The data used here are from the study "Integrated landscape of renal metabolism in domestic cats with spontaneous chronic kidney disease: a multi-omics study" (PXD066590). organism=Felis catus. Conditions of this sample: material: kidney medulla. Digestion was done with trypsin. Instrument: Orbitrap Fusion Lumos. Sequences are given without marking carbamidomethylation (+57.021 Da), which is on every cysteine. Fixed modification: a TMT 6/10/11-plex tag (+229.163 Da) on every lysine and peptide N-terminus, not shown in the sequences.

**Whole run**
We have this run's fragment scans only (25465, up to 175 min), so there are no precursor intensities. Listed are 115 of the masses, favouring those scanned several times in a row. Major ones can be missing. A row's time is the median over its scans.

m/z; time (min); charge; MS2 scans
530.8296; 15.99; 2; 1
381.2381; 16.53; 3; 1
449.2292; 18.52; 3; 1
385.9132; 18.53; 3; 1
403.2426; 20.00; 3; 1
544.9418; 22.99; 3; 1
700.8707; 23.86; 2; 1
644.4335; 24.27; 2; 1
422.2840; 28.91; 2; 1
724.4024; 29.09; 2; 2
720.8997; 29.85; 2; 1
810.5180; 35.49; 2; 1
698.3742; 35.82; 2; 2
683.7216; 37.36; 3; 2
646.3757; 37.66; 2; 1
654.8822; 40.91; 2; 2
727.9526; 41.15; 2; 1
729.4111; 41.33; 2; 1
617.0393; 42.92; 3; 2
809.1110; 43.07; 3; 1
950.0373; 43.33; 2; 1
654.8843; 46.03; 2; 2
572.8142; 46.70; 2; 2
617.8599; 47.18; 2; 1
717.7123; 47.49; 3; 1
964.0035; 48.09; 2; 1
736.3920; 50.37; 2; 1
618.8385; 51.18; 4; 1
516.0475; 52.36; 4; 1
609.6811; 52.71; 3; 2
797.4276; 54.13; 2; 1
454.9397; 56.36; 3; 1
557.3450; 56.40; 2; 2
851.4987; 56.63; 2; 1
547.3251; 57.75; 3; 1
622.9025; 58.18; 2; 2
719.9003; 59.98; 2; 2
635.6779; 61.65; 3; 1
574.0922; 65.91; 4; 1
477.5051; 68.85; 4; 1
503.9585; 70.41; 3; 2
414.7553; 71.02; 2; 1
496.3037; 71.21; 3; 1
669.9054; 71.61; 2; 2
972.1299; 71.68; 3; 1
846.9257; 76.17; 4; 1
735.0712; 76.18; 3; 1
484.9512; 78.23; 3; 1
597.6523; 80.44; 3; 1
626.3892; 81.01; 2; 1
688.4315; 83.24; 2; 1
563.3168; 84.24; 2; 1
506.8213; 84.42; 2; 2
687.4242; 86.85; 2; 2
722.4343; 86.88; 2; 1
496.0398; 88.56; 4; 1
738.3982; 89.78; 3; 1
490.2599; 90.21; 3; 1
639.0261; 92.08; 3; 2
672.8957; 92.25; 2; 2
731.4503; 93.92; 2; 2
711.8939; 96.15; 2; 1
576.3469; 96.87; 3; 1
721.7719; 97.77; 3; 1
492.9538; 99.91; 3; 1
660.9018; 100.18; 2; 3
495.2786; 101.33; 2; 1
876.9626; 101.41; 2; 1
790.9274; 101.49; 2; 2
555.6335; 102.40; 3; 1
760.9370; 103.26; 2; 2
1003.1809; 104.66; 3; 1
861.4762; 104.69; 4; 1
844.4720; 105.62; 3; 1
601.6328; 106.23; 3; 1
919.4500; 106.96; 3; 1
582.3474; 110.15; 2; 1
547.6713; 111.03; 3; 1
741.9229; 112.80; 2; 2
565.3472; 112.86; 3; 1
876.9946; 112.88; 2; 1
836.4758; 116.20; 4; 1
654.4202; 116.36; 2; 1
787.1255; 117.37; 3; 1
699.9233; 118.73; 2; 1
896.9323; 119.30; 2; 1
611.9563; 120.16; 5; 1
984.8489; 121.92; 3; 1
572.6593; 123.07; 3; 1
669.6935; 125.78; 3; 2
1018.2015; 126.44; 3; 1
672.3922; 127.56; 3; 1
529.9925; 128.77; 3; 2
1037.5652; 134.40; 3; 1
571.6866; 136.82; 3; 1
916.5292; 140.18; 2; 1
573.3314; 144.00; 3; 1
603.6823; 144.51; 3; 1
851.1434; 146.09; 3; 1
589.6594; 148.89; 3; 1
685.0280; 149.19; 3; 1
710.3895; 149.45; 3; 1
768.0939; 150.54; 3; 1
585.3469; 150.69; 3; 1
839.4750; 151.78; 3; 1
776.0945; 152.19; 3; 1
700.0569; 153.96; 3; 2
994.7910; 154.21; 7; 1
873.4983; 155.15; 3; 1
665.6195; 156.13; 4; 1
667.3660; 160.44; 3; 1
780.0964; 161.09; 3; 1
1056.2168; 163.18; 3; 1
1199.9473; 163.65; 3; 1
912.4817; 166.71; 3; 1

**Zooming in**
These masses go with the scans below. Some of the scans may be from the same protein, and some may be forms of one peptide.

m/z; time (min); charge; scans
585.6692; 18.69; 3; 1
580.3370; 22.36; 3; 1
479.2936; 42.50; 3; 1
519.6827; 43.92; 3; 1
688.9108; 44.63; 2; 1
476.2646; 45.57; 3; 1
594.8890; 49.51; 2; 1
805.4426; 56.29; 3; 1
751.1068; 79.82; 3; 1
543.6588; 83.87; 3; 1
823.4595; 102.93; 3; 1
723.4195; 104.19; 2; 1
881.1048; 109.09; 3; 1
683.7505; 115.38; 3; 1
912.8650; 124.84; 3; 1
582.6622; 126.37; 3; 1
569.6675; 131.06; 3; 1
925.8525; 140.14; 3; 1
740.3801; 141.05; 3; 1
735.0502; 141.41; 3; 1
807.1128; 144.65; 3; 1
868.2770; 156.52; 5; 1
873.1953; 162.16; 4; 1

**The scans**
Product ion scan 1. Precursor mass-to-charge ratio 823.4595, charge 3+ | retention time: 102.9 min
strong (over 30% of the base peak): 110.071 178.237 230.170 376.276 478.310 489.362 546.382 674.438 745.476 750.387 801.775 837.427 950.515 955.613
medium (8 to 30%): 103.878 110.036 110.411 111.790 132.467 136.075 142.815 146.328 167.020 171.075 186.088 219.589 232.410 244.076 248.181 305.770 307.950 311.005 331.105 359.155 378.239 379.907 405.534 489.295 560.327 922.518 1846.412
Best candidate: no confident match

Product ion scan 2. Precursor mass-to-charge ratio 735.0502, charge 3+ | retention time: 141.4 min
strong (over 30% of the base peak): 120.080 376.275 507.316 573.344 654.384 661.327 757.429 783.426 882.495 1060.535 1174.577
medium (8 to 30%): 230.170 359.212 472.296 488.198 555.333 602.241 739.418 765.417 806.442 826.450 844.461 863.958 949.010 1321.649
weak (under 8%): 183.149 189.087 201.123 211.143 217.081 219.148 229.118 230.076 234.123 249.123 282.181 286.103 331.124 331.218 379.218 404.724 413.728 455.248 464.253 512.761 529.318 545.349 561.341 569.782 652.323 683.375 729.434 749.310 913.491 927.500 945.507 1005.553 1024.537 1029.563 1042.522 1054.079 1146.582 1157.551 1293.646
Best candidate: ELTPSSTDNFVEFMK (99%)
From: Sulfotransferase (LOC101091113, A0ABI7XJ22)
Interpreted peaks:
| m/z | ion |
|---|---|
| 376.275 | y1 +K |
| 507.316 | y2 +M |
| 654.384 | y3 +F |
| 783.426 | y4 +E |
| 882.495 | y5 +V |
| 1029.563 | y6 +F |
| 359.212 | b1 +E |
| 472.296 | b2 +L |
| 573.344 | b3 +T |
| 757.429 | b5 +PS |
| 844.461 | b6 +S |
| 945.507 | b7 +T |
| 1060.535 | b8 +D |
| 1174.577 | b9 +N |
| 1321.649 | b10 +F |
| 765.417 | y4-H2O |
| 555.333 | b3-H2O |
| 739.418 | b5-H2O |
| 826.450 | b6-H2O |
| 927.500 | b7-H2O |
| 1042.522 | b8-H2O |
| 1157.551 | b9-NH3 |
| 331.218 | a1 |
| 545.349 | a3 |
| 729.434 | a5 |
| 1146.582 | a9 |
| 1293.646 | a10 |
| 189.087 | internal ST |
| 201.123 | internal VE-CO |
| 217.081 | internal TD |
| 229.118 | internal VE |
| 230.076 | internal DN |
| 331.124 | internal TDN |
| 488.198 | internal PSSTD |
| 602.241 | internal PSSTDN |
| 120.080 | F immonium |
| 230.170 | intact tag |

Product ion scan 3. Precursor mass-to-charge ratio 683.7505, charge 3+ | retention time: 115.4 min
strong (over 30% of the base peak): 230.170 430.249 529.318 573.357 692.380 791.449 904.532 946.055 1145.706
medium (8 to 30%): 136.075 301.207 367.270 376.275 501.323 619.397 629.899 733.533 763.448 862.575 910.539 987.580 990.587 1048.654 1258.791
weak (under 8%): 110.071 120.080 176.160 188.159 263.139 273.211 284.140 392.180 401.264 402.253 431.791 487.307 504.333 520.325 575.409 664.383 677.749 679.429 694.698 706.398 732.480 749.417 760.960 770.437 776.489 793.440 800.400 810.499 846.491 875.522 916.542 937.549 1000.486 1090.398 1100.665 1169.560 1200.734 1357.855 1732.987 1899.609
Best candidate: AEVYVIPWEKK (99%)
From: Cystatin kininogen-type domain-containing protein (KNG1, A0ABI7ZEX4)
Interpreted peaks:
| m/z | ion |
|---|---|
| 376.275 | y1 +K |
| 733.533 | y2 +K |
| 367.270 | y2^2 |
| 862.575 | y3 +E |
| 431.791 | y3^2 |
| 1048.654 | y4 +W |
| 1145.706 | y5 +P |
| 573.357 | y5^2 |
| 1258.791 | y6 +I |
| 629.899 | y6^2 |
| 1357.855 | y7 +V |
| 679.429 | y7^2 |
| 760.960 | y8^2 +Y |
| 810.499 | y9^2 +V |
| 301.207 | b1 +A |
| 430.249 | b2 +E |
| 529.318 | b3 +V |
| 692.380 | b4 +Y |
| 791.449 | b5 +V |
| 904.532 | b6 +I |
| 273.211 | a1 |
| 402.253 | a2 |
| 501.323 | a3 |
| 664.383 | a4 |
| 763.448 | a5 |
| 677.749 | p-H2O^3 |
| 263.139 | internal VY |
| 284.140 | internal PW |
| 392.180 | internal EVY |
| 487.307 | internal EK |
| 770.437 | internal PWEK |
| 136.075 | Y immonium |
| 230.170 | intact tag |
Another precursor seems to contribute: TFEVSENGNLIVSGK, 3+, precursor 684.72. Ions: y3 520.325, y4 619.397, b4 706.398, y5 732.480

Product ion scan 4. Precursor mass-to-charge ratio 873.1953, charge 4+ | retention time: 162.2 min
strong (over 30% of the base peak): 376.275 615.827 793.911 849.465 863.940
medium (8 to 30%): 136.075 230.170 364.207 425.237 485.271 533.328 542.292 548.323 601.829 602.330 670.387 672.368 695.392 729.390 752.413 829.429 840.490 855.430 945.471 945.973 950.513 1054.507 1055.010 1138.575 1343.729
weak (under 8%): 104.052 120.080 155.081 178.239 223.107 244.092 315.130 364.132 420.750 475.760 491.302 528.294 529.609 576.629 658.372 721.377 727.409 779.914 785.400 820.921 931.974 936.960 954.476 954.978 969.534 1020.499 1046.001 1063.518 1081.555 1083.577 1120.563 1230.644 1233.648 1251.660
Best candidate: GVFHGIENFINEASYMSILGMTPGFGDK (99%)
From: Glutamate dehydrogenase 1, mitochondrial (GLUD1, A0ABI7WMV6)
Interpreted peaks:
| m/z | ion |
|---|---|
| 376.275 | y1 +K |
| 491.302 | y2 +D |
| 548.323 | y3 +G |
| 695.392 | y4 +F |
| 752.413 | y5 +G |
| 849.465 | y6 +P |
| 425.237 | y6^2 |
| 950.513 | y7 +T |
| 475.760 | y7^2 |
| 1081.555 | y8 +M |
| 1138.575 | y9 +G |
| 1251.660 | y10 +L |
| 533.328 | b3 +GVF |
| 670.387 | b4 +H |
| 727.409 | b5 +G |
| 364.207 | b5^2 |
| 840.490 | b6 +I |
| 420.750 | b6^2 |
| 969.534 | b7 +E |
| 485.271 | b7^2 |
| 1083.577 | b8 +N |
| 542.292 | b8^2 |
| 1230.644 | b9 +F |
| 615.827 | b9^2 |
| 1343.729 | b10 +I |
| 672.368 | b10^2 |
| 729.390 | b11^2 +N |
| 793.911 | b12^2 +E |
| 829.429 | b13^2 +A |
| 954.476 | b15^2 +SY |
| 1063.518 | b17^2 +MS |
| 1120.563 | y9-H2O |
| 1233.648 | y10-H2O |
| 785.400 | b12-NH3^2 |
| 820.921 | b13-NH3^2 |
| 863.940 | b14-H2O^2 |
| 945.471 | b15-H2O^2 |
| 945.973 | b15-NH3^2 |
| 1054.507 | b17-H2O^2 |
| 155.081 | internal PG |
| 244.092 | internal EN |
| 315.130 | internal NEA |
| 104.052 | M immonium |
| 120.080 | F immonium |
| 136.075 | Y immonium |
| 230.170 | intact tag |
| 954.978 | b15^2 13C |
| 1055.010 | b17-H2O^2 13C |

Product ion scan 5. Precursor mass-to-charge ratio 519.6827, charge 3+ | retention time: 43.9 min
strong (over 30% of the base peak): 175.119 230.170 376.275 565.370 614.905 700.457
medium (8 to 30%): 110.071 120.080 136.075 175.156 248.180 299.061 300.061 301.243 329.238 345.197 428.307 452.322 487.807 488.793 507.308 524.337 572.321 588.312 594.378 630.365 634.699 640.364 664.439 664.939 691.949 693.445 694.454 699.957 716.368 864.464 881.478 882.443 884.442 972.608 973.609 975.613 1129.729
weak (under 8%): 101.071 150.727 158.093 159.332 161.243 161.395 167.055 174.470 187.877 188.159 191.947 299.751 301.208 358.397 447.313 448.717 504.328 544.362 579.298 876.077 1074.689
Best candidate: VVPEGIKK (90%)
From: Complement C5 (C5, A0ABI7X0N2)
Interpreted peaks:
| m/z | ion |
|---|---|
| 376.275 | y1 +K |
| 452.322 | y4^2 +GIK |
| 1129.729 | y6 +PE |
| 565.370 | y6^2 |
| 614.905 | y7^2 +V |
| 329.238 | b1 +V |
| 428.307 | b2 +V |
| 301.243 | a1 |
| 230.170 | intact tag |

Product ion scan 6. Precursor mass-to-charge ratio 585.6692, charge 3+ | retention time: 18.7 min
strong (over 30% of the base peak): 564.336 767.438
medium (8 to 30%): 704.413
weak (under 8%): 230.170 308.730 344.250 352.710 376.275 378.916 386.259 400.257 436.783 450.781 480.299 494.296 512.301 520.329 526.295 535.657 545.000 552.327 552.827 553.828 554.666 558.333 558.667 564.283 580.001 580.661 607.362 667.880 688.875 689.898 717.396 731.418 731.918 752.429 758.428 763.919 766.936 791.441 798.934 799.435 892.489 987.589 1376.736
Best candidate: M[Oxidation]KETSPSGSK (90%)
From: Coiled-coil-helix-coiled-coil-helix domain containing 3 (CHCHD3, A0ABI7WKS1)
Interpreted peaks:
| m/z | ion |
|---|---|
| 376.275 | y1 +K |
| 520.329 | y3 +GS |
| 607.362 | y4 +S |
| 704.413 | y5 +P |
| 352.710 | y5^2 |
| 791.441 | y6 +S |
| 892.489 | y7 +T |
| 689.898 | y9^2 +KE |
| 526.295 | b5^2 |
| 987.589 | b5-CH4SO |
| 564.336 | p-CH4SO^3 |
| 230.170 | intact tag |

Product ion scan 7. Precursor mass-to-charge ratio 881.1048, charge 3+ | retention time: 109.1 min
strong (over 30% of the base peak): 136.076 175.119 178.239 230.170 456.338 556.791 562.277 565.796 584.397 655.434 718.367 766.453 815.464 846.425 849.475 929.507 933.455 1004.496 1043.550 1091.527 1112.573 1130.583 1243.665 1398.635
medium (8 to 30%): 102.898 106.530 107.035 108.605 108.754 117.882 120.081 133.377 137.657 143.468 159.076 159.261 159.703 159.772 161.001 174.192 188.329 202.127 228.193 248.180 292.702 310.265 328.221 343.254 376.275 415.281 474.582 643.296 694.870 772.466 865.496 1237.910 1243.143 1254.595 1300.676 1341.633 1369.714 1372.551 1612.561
Best candidate: LLQACGGNSLGSYSASQGVNCIR (99%)
From: alanine transaminase (GPT2, A0ABI7W8L2)
Interpreted peaks:
| m/z | ion |
|---|---|
| 175.119 | y1 +R |
| 562.277 | y4 +NCI |
| 718.367 | y6 +GV |
| 846.425 | y7 +Q |
| 933.455 | y8 +S |
| 1004.496 | y9 +A |
| 1091.527 | y10 +S |
| 1254.595 | y11 +Y |
| 1341.633 | y12 +S |
| 1398.635 | y13 +G |
| 343.254 | b1 +L |
| 456.338 | b2 +L |
| 584.397 | b3 +Q |
| 655.434 | b4 +A |
| 815.464 | b5 +C |
| 929.507 | b7 +GG |
| 1043.550 | b8 +N |
| 1130.583 | b9 +S |
| 1243.665 | b10 +L |
| 1300.676 | b11 +G |
| 1112.573 | b9-H2O |
| 1369.714 | b12-H2O |
| 159.076 | internal SA |
| 136.076 | Y immonium |
| 230.170 | intact tag |

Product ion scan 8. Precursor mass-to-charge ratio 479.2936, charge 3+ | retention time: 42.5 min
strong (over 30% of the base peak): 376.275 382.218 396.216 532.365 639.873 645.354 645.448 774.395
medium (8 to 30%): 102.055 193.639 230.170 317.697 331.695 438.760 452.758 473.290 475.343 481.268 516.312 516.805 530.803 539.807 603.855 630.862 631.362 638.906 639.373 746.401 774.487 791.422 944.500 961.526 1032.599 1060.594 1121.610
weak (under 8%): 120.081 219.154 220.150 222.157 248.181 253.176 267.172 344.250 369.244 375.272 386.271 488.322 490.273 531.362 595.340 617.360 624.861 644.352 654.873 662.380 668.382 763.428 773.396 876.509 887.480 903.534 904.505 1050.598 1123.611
Best candidate: RFEELGVK (99%)
From: Lactoylglutathione lyase (GLO1, A0ABI7ZTD3)
Interpreted peaks:
| m/z | ion |
|---|---|
| 376.275 | y1 +K |
| 475.343 | y2 +V |
| 532.365 | y3 +G |
| 645.448 | y4 +L |
| 774.487 | y5 +E |
| 903.534 | y6 +E |
| 1050.598 | y7 +F |
| 386.271 | b1 +R |
| 193.639 | b1^2 |
| 267.172 | b2^2 +F |
| 662.380 | b3 +E |
| 331.695 | b3^2 |
| 791.422 | b4 +E |
| 396.216 | b4^2 |
| 904.505 | b5 +L |
| 452.758 | b5^2 |
| 961.526 | b6 +G |
| 481.268 | b6^2 |
| 1060.594 | b7 +V |
| 530.803 | b7^2 |
| 1032.599 | y7-H2O |
| 516.312 | b2-NH3 |
| 645.354 | b3-NH3 |
| 774.395 | b4-NH3 |
| 887.480 | b5-NH3 |
| 944.500 | b6-NH3 |
| 763.428 | a4 |
| 876.509 | a5 |
| 473.290 | p-H2O^3 |
| 102.055 | E immonium |
| 120.081 | F immonium |
| 230.170 | intact tag |

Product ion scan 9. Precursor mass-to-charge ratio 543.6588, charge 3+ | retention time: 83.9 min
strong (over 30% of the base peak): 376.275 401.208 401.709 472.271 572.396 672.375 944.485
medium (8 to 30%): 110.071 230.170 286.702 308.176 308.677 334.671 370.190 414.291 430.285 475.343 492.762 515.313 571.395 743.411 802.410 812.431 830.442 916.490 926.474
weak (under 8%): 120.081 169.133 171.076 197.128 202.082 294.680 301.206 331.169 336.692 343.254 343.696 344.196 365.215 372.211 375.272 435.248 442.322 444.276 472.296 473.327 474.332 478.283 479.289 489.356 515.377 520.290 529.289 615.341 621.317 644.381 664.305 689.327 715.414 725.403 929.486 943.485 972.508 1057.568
Best candidate: ALEEASNLPVK (99%)
From: Aminopeptidase (ENPEP, A0ABI7YXB6)
Interpreted peaks:
| m/z | ion |
|---|---|
| 376.275 | y1 +K |
| 475.343 | y2 +V |
| 572.396 | y3 +P |
| 286.702 | y3^2 |
| 301.206 | b1 +A |
| 414.291 | b2 +L |
| 672.375 | b4 +EE |
| 743.411 | b5 +A |
| 830.442 | b6 +S |
| 944.485 | b7 +N |
| 1057.568 | b8 +L |
| 725.403 | b5-H2O |
| 812.431 | b6-H2O |
| 926.474 | b7-H2O |
| 644.381 | a4 |
| 715.414 | a5 |
| 916.490 | a7 |
| 169.133 | internal PV-CO |
| 197.128 | internal PV |
| 202.082 | internal SN |
| 230.170 | intact tag |

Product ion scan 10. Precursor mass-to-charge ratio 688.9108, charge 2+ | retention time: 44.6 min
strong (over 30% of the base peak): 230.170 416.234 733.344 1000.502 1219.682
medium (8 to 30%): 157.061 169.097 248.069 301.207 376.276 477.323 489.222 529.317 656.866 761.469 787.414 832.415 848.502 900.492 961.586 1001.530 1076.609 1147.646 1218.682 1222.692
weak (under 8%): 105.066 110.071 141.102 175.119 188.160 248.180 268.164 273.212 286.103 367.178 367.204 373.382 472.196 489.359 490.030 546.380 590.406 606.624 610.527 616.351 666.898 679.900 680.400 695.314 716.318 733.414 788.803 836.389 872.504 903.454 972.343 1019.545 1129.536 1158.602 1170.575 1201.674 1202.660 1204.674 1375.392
Best candidate: ADISGNITK (99%)
From: Glycolipid transfer protein (GLTP, A0ABI7Y583)
Interpreted peaks:
| m/z | ion |
|---|---|
| 376.276 | y1 +K |
| 477.323 | y2 +T |
| 590.406 | y3 +I |
| 761.469 | y5 +GN |
| 848.502 | y6 +S |
| 961.586 | y7 +I |
| 1076.609 | y8 +D |
| 301.207 | b1 +A |
| 416.234 | b2 +D |
| 529.317 | b3 +I |
| 616.351 | b4 +S |
| 787.414 | b6 +GN |
| 900.492 | b7 +I |
| 273.212 | a1 |
| 872.504 | a7 |
| 679.900 | p-H2O^2 |
| 680.400 | p-NH3^2 |
| 230.170 | intact tag |

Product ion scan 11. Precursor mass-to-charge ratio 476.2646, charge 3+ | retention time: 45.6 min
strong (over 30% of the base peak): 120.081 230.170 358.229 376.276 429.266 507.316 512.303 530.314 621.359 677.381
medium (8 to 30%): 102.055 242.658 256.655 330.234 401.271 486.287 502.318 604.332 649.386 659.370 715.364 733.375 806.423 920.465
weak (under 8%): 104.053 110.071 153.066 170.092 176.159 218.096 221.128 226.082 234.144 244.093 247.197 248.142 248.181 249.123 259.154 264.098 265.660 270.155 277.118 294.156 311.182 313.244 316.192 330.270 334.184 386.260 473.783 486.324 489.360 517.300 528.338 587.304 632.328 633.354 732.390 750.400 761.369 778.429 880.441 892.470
Best candidate: QATFENMK (99%)
From: Sulfotransferase (LOC101091113, A0ABI7XJ22)
Interpreted peaks:
| m/z | ion |
|---|---|
| 376.276 | y1 +K |
| 507.316 | y2 +M |
| 621.359 | y3 +N |
| 311.182 | y3^2 |
| 750.400 | y4 +E |
| 358.229 | b1 +Q |
| 429.266 | b2 +A |
| 530.314 | b3 +T |
| 677.381 | b4 +F |
| 806.423 | b5 +E |
| 920.465 | b6 +N |
| 604.332 | y3-NH3 |
| 732.390 | y4-H2O |
| 733.375 | y4-NH3 |
| 880.441 | y5-NH3 |
| 512.303 | b3-H2O |
| 659.370 | b4-H2O |
| 330.234 | a1 |
| 401.271 | a2 |
| 502.318 | a3 |
| 649.386 | a4 |
| 778.429 | a5 |
| 892.470 | a6 |
| 221.128 | internal TF-CO |
| 226.082 | internal EN-H2O |
| 244.093 | internal EN |
| 249.123 | internal TF |
| 277.118 | internal FE |
| 102.055 | E immonium |
| 104.053 | M immonium |
| 120.081 | F immonium |
| 230.170 | intact tag |

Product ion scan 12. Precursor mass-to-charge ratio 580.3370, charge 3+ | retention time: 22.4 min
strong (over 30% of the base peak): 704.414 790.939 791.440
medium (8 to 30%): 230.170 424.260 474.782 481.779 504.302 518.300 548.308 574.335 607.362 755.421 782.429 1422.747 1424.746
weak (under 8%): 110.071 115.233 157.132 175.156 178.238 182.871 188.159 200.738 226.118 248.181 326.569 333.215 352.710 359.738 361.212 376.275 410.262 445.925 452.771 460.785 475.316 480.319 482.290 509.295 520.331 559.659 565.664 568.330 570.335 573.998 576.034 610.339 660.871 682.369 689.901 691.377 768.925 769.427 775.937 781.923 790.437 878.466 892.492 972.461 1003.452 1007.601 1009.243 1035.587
Compared with scan 6, this peptide measures about 16.00 Da lighter. Recurring here: scan 6's y1, y3, y4, y5, y5^2, y6, y7 and y9^2. Shifted by that mass, divided by the ion's charge: that scan's b5^2 to 518.300.
Best candidate: MKETSPSGSK (99%)
From: Coiled-coil-helix-coiled-coil-helix domain containing 3 (CHCHD3, A0ABI7WKS1)
Interpreted peaks:
| m/z | ion |
|---|---|
| 376.275 | y1 +K |
| 520.331 | y3 +GS |
| 607.362 | y4 +S |
| 704.414 | y5 +P |
| 352.710 | y5^2 |
| 791.440 | y6 +S |
| 892.492 | y7 +T |
| 689.901 | y9^2 +KE |
| 361.212 | b1 +M |
| 359.738 | b2^2 +K |
| 424.260 | b3^2 +E |
| 474.782 | b4^2 +T |
| 1035.587 | b5 +S |
| 518.300 | b5^2 |
| 610.339 | b7^2 +PS |
| 682.369 | b9^2 +GS |
| 509.295 | b5-H2O^2 |
| 333.215 | a1 |
| 1007.601 | a5 |
| 574.335 | p-H2O^3 |
| 230.170 | intact tag |

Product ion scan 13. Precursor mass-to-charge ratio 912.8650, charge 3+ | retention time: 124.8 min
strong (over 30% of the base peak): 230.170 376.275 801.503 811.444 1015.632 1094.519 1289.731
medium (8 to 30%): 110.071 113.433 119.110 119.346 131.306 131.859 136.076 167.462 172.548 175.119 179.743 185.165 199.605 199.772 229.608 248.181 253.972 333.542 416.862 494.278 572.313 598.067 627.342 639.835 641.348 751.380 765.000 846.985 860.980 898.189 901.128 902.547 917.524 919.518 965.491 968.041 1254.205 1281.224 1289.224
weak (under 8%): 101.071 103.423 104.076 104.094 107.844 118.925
Best candidate: no peptide assigned

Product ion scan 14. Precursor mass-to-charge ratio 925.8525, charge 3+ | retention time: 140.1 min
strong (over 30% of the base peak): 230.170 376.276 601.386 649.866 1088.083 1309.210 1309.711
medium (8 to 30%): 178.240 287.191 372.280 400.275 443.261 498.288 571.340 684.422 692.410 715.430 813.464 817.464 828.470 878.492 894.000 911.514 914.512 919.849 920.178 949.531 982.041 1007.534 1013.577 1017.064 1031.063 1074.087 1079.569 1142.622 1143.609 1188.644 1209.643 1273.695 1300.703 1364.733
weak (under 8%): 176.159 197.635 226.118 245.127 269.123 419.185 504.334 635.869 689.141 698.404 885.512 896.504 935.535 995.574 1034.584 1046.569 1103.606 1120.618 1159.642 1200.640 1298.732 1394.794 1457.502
Best candidate: GIGNLETVERIPFIEYNPQK (99%)
From: Sulfotransferase (LOC101091113, A0ABI7XJ22)
Interpreted peaks:
| m/z | ion |
|---|---|
| 376.276 | y1 +K |
| 504.334 | y2 +Q |
| 601.386 | y3 +P |
| 715.430 | y4 +N |
| 878.492 | y5 +Y |
| 1007.534 | y6 +E |
| 1120.618 | y7 +I |
| 1364.733 | y9 +PF |
| 817.464 | y11^2 +RI |
| 982.041 | y14^2 +TVE |
| 1046.569 | y15^2 +E |
| 1188.644 | y18^2 +GNL |
| 287.191 | b1 +G |
| 400.275 | b2 +I |
| 571.340 | b4 +GN |
| 684.422 | b5 +L |
| 813.464 | b6 +E |
| 914.512 | b7 +T |
| 1013.577 | b8 +V |
| 1142.622 | b9 +E |
| 1298.732 | b10 +R |
| 649.866 | b10^2 |
| 828.470 | b13^2 +IPF |
| 949.531 | b15^2 +IE |
| 1031.063 | b16^2 +Y |
| 1088.083 | b17^2 +N |
| 1200.640 | b19^2 +PQ |
| 698.404 | y4-NH3 |
| 896.504 | b7-H2O |
| 995.574 | b8-H2O |
| 1394.794 | b11-NH3 |
| 1079.569 | b17-NH3^2 |
| 372.280 | a2 |
| 919.849 | p-H2O^3 |
| 920.178 | p-NH3^3 |
| 226.118 | internal PQ |
| 245.127 | internal PF |
| 230.170 | intact tag |

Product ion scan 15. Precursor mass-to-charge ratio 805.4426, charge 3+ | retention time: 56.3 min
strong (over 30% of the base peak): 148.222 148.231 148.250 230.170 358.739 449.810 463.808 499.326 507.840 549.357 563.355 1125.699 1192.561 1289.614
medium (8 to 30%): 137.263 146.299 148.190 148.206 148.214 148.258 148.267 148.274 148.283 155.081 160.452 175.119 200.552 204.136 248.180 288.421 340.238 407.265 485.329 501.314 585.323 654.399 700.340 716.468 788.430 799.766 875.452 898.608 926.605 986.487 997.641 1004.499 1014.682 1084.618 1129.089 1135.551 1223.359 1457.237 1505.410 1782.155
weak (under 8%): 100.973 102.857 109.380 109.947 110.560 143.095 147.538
Best candidate: KEPLAQPGMESGTEAAALR (99%)
From: C-type lectin domain-containing protein (CLEC14A, A0ABI7X6E6)
Interpreted peaks:
| m/z | ion |
|---|---|
| 175.119 | y1 +R |
| 501.314 | y5 |
| 788.430 | y8 +GTE |
| 875.452 | y9 +S |
| 1004.499 | y10 +E |
| 1192.561 | y12 +GM |
| 1289.614 | y13 +P |
| 716.468 | b2 +KE |
| 358.739 | b2^2 |
| 407.265 | b3^2 +P |
| 926.605 | b4 +L |
| 463.808 | b4^2 |
| 997.641 | b5 +A |
| 499.326 | b5^2 |
| 1125.699 | b6 +Q |
| 563.355 | b6^2 |
| 986.487 | y10-H2O |
| 700.340 | y14-H2O^2 |
| 898.608 | a4 |
| 799.766 | p-NH3^3 |
| 155.081 | internal PG |
| 230.170 | intact tag |

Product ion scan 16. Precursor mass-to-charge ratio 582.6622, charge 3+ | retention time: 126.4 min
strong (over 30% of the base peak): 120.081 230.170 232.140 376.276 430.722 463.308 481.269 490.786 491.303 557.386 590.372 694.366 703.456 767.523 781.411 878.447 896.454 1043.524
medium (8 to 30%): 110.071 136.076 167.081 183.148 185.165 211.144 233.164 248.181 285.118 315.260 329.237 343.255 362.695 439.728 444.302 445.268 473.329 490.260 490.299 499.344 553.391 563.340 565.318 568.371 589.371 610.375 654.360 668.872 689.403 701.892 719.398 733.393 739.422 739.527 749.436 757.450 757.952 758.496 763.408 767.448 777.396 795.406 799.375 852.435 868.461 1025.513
Best candidate: FSTETTFLVDK (99%)
From: Coatomer subunit delta (ARCN1, A0ABI8ACA0)
Interpreted peaks:
| m/z | ion |
|---|---|
| 376.276 | y1 +K |
| 491.303 | y2 +D |
| 590.372 | y3 +V |
| 703.456 | y4 +L |
| 565.318 | b3 +FST |
| 694.366 | b4 +E |
| 795.406 | b5 +T |
| 896.454 | b6 +T |
| 1043.524 | b7 +F |
| 777.396 | b5-H2O |
| 878.447 | b6-H2O |
| 1025.513 | b7-H2O |
| 868.461 | a6 |
| 120.081 | F immonium |
| 230.170 | intact tag |

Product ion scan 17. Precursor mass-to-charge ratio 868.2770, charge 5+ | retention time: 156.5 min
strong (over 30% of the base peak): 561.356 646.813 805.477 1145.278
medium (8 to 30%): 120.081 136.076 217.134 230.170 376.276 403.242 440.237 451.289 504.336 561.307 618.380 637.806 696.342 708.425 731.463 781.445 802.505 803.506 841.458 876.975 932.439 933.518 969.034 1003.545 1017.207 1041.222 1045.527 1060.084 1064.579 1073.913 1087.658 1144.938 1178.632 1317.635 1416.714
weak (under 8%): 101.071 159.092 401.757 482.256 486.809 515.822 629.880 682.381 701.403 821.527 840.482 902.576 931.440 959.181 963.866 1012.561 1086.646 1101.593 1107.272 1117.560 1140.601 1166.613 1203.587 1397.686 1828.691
Best candidate: YSTDVSVDEVKALASLMTYKCAVVDVPFGGAK (90%)
From: Glutamate dehydrogenase 1, mitochondrial (GLUD1, A0ABI7WMV6)
Interpreted peaks:
| m/z | ion |
|---|---|
| 376.276 | y1 +K |
| 504.336 | y3 +GA |
| 561.356 | y4 +G |
| 708.425 | y5 +F |
| 805.477 | y6 +P |
| 403.242 | y6^2 |
| 696.342 | b4 |
| 841.458 | b11^2 |
| 876.975 | b12^2 +A |
| 933.518 | b13^2 +L |
| 969.034 | b14^2 +A |
| 963.866 | b20^3 |
| 1017.207 | b21^3 +C |
| 1073.913 | b23^3 +AV |
| 1145.278 | b25^3 +VD |
| 1003.545 | b15-H2O^2 |
| 1060.084 | b16-H2O^2 |
| 701.403 | internal DEVK |
| 120.081 | F immonium |
| 136.076 | Y immonium |
| 230.170 | intact tag |

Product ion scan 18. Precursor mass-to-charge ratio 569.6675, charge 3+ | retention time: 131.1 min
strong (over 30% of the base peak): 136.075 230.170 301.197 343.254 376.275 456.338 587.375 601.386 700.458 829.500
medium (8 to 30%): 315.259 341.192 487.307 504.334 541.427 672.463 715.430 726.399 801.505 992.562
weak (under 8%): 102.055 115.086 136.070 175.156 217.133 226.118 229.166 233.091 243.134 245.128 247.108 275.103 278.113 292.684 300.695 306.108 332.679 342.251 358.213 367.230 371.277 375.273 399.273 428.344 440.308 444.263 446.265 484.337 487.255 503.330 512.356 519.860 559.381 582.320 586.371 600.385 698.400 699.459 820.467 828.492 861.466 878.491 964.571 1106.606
Against scan 14, the neutral mass is about 1068.55 Da lighter. Recurring here: scan 14's y1, y2, y3, y4 and y5.
Best candidate: IPFIEYNPQK (99%)
From: Sulfotransferase (LOC101091113, A0ABI7XJ22)
Interpreted peaks:
| m/z | ion |
|---|---|
| 376.275 | y1 +K |
| 504.334 | y2 +Q |
| 601.386 | y3 +P |
| 301.197 | y3^2 |
| 715.430 | y4 +N |
| 878.491 | y5 +Y |
| 343.254 | b1 +I |
| 440.308 | b2 +P |
| 587.375 | b3 +F |
| 700.458 | b4 +I |
| 829.500 | b5 +E |
| 992.562 | b6 +Y |
| 1106.606 | b7 +N |
| 487.307 | y2-NH3 |
| 292.684 | y3-NH3^2 |
| 698.400 | y4-NH3 |
| 861.466 | y5-NH3 |
| 315.259 | a1 |
| 559.381 | a3 |
| 672.463 | a4 |
| 801.505 | a5 |
| 964.571 | a6 |
| 217.133 | internal PF-CO |
| 226.118 | internal PQ |
| 243.134 | internal IE |
| 245.128 | internal PF |
| 278.113 | internal YN |
| 358.213 | internal PFI |
| 487.255 | internal PFIE |
| 102.055 | E immonium |
| 136.075 | Y immonium |
| 230.170 | intact tag |

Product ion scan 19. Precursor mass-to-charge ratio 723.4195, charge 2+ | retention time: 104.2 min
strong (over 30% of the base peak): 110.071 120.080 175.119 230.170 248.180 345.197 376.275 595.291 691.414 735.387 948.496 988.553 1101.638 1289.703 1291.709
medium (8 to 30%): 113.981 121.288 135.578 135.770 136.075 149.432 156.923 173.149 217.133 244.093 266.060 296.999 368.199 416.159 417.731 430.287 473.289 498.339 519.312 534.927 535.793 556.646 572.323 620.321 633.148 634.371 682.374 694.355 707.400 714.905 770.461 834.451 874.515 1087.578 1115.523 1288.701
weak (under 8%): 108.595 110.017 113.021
Best candidate: DINYVNPIIR (99%)
From: Complement C5 (C5, A0ABI7X0N2)
Interpreted peaks:
| m/z | ion |
|---|---|
| 175.119 | y1 +R |
| 498.339 | y4 +PII |
| 874.515 | y7 +YVN |
| 988.553 | y8 +N |
| 1101.638 | y9 +I |
| 345.197 | b1 +D |
| 572.323 | b3 +IN |
| 735.387 | b4 +Y |
| 834.451 | b5 +V |
| 948.496 | b6 +N |
| 430.287 | a2 |
| 714.905 | p-NH3^2 |
| 136.075 | Y immonium |
| 230.170 | intact tag |

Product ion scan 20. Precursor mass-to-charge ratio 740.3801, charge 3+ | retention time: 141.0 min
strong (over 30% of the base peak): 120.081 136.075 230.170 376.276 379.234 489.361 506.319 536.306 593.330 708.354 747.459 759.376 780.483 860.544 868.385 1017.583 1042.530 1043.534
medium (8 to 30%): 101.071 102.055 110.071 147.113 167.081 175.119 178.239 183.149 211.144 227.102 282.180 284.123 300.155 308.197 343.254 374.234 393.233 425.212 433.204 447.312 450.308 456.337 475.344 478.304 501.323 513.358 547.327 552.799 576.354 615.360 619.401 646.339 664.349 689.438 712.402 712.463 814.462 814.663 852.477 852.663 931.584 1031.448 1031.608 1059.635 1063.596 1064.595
Best candidate: YILQLAQEYCGDCK (99%)
From: UBR-type domain-containing protein (UBR4, A0ABI7ZK53)
Interpreted peaks:
| m/z | ion |
|---|---|
| 376.276 | y1 +K |
| 536.306 | y2 +C |
| 708.354 | y4 +GD |
| 868.385 | y5 +C |
| 1031.448 | y6 +Y |
| 393.233 | b1 +Y |
| 506.319 | b2 +I |
| 619.401 | b3 +L |
| 747.459 | b4 +Q |
| 860.544 | b5 +L |
| 931.584 | b6 +A |
| 1059.635 | b7 +Q |
| 101.071 | Q immonium |
| 102.055 | E immonium |
| 136.075 | Y immonium |
| 230.170 | intact tag |

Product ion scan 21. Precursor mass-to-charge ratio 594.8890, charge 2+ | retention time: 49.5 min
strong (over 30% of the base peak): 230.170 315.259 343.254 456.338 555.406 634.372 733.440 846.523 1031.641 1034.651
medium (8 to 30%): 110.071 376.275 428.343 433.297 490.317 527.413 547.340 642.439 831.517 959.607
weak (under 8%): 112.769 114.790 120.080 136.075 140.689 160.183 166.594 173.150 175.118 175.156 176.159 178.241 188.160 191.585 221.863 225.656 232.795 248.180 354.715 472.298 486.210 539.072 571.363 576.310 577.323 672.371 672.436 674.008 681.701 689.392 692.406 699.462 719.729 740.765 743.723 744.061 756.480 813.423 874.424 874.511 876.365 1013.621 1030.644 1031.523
Best candidate: ILVSGGGK (99%)
From: alanine transaminase (GPT2, A0ABI7W8L2)
Interpreted peaks:
| m/z | ion |
|---|---|
| 376.275 | y1 +K |
| 433.297 | y2 +G |
| 490.317 | y3 +G |
| 547.340 | y4 +G |
| 634.372 | y5 +S |
| 733.440 | y6 +V |
| 846.523 | y7 +L |
| 343.254 | b1 +I |
| 456.338 | b2 +L |
| 555.406 | b3 +V |
| 642.439 | b4 +S |
| 699.462 | b5 +G |
| 756.480 | b6 +G |
| 315.259 | a1 |
| 428.343 | a2 |
| 527.413 | a3 |
| 230.170 | intact tag |

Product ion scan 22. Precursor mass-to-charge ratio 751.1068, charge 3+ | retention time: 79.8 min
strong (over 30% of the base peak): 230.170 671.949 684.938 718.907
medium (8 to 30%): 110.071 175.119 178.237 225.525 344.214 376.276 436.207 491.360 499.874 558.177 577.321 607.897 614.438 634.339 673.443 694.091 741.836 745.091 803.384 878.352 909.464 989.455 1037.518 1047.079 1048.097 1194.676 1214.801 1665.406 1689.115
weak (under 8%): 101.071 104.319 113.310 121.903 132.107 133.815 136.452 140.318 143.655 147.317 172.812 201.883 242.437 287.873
Best candidate: FEAGQFQPSKPTVK (90%)
From: Cytochrome c oxidase assembly factor 6 (LOC101082948, A0ABI7YNJ9)
Interpreted peaks:
| m/z | ion |
|---|---|
| 376.276 | y1 +K |
| 673.443 | y4 +PTV |
| 1214.801 | y7 +PSK |
| 607.897 | y7^2 |
| 577.321 | b3 +FEA |
| 634.339 | b4 +G |
| 909.464 | b6 +QF |
| 1037.518 | b7 +Q |
| 101.071 | Q immonium |
| 230.170 | intact tag |

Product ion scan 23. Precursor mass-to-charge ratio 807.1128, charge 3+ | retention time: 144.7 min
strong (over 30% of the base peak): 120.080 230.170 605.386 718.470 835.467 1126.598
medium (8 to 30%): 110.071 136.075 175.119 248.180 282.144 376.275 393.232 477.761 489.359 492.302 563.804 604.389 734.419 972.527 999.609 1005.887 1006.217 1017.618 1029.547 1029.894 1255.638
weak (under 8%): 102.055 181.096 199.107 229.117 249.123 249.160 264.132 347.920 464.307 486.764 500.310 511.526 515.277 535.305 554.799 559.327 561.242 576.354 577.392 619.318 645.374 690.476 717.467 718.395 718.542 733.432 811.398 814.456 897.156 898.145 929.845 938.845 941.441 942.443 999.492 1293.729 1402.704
Best candidate: YVIIPTTFEPGHTGEFLLR (99%)
From: Calpain 5 (CAPN5, A0ABI7YAF7)
Interpreted peaks:
| m/z | ion |
|---|---|
| 175.119 | y1 +R |
| 734.419 | y6 |
| 835.467 | y7 +T |
| 972.527 | y8 +H |
| 486.764 | y8^2 |
| 1029.547 | y9 +G |
| 515.277 | y9^2 |
| 1126.598 | y10 +P |
| 563.804 | y10^2 |
| 1255.638 | y11 +E |
| 1402.704 | y12 +F |
| 393.232 | b1 +Y |
| 492.302 | b2 +V |
| 605.386 | b3 +I |
| 718.470 | b4 +I |
| 1017.618 | b7 +PTT |
| 1293.729 | b9 +FE |
| 477.761 | y8-H2O^2 |
| 554.799 | y10-H2O^2 |
| 619.318 | y11-H2O^2 |
| 999.609 | b7-H2O |
| 464.307 | a2 |
| 577.392 | a3 |
| 690.476 | a4 |
| 181.096 | internal PT-H2O |
| 199.107 | internal PT |
| 249.123 | internal TF |
| 102.055 | E immonium |
| 110.071 | H immonium |
| 120.080 | F immonium |
| 136.075 | Y immonium |
| 230.170 | intact tag |

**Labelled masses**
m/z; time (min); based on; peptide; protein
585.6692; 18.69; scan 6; M[Oxidation]KETSPSGSK; CHCHD3
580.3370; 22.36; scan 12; MKETSPSGSK; CHCHD3
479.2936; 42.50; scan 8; RFEELGVK; GLO1
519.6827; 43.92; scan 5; VVPEGIKK; Complement C5 (A0ABI7X0N2)
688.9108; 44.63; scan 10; ADISGNITK; GLTP
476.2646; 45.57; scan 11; QATFENMK; Sulfotransferase (A0ABI7XJ22)
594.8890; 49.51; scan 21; ILVSGGGK; GPT2
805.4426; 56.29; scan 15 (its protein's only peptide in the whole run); KEPLAQPGMESGTEAAALR; CLEC14A (rests on one peptide)
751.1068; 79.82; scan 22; FEAGQFQPSKPTVK; Cytochrome c oxidase assembly factor 6 (A0ABI7YNJ9)
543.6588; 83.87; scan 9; ALEEASNLPVK; ENPEP
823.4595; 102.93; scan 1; not assigned; -
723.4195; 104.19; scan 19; DINYVNPIIR; Complement C5 (A0ABI7X0N2)
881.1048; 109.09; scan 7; LLQACGGNSLGSYSASQGVNCIR; GPT2
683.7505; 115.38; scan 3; AEVYVIPWEKK; KNG1
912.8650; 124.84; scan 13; not assigned; -
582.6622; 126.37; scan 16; FSTETTFLVDK; ARCN1
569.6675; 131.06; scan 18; IPFIEYNPQK; Sulfotransferase (A0ABI7XJ22)
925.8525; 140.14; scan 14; GIGNLETVERIPFIEYNPQK; Sulfotransferase (A0ABI7XJ22)
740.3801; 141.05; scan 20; YILQLAQEYCGDCK; UBR4
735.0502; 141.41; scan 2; ELTPSSTDNFVEFMK; Sulfotransferase (A0ABI7XJ22)
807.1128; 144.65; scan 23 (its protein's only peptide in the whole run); YVIIPTTFEPGHTGEFLLR; CAPN5 (rests on one peptide)
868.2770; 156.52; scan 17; YSTDVSVDEVKALASLMTYKCAVVDVPFGGAK; GLUD1
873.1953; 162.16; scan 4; GVFHGIENFINEASYMSILGMTPGFGDK; GLUD1

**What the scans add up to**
- Scans 2, 11, 14 and 18: 4 peptides of Sulfotransferase (LOC101091113, A0ABI7XJ22). These scans cover residues 84-103, 155-169 and 235-242 of its 308 residues.
- Scans 4 and 17: 2 peptides of Glutamate dehydrogenase 1, mitochondrial (GLUD1, A0ABI7WMV6). These scans cover residues 159-190 and 282-309 of its 565 residues.
- Scans 5 and 19: 2 peptides of Complement C5 (C5, A0ABI7X0N2). These scans cover residues 930-937 and 1264-1273 of its 1680 residues.
- Scans 7 and 21: 2 peptides of alanine transaminase (GPT2, A0ABI7W8L2). These scans cover residues 295-317 and 354-361 of its 724 residues.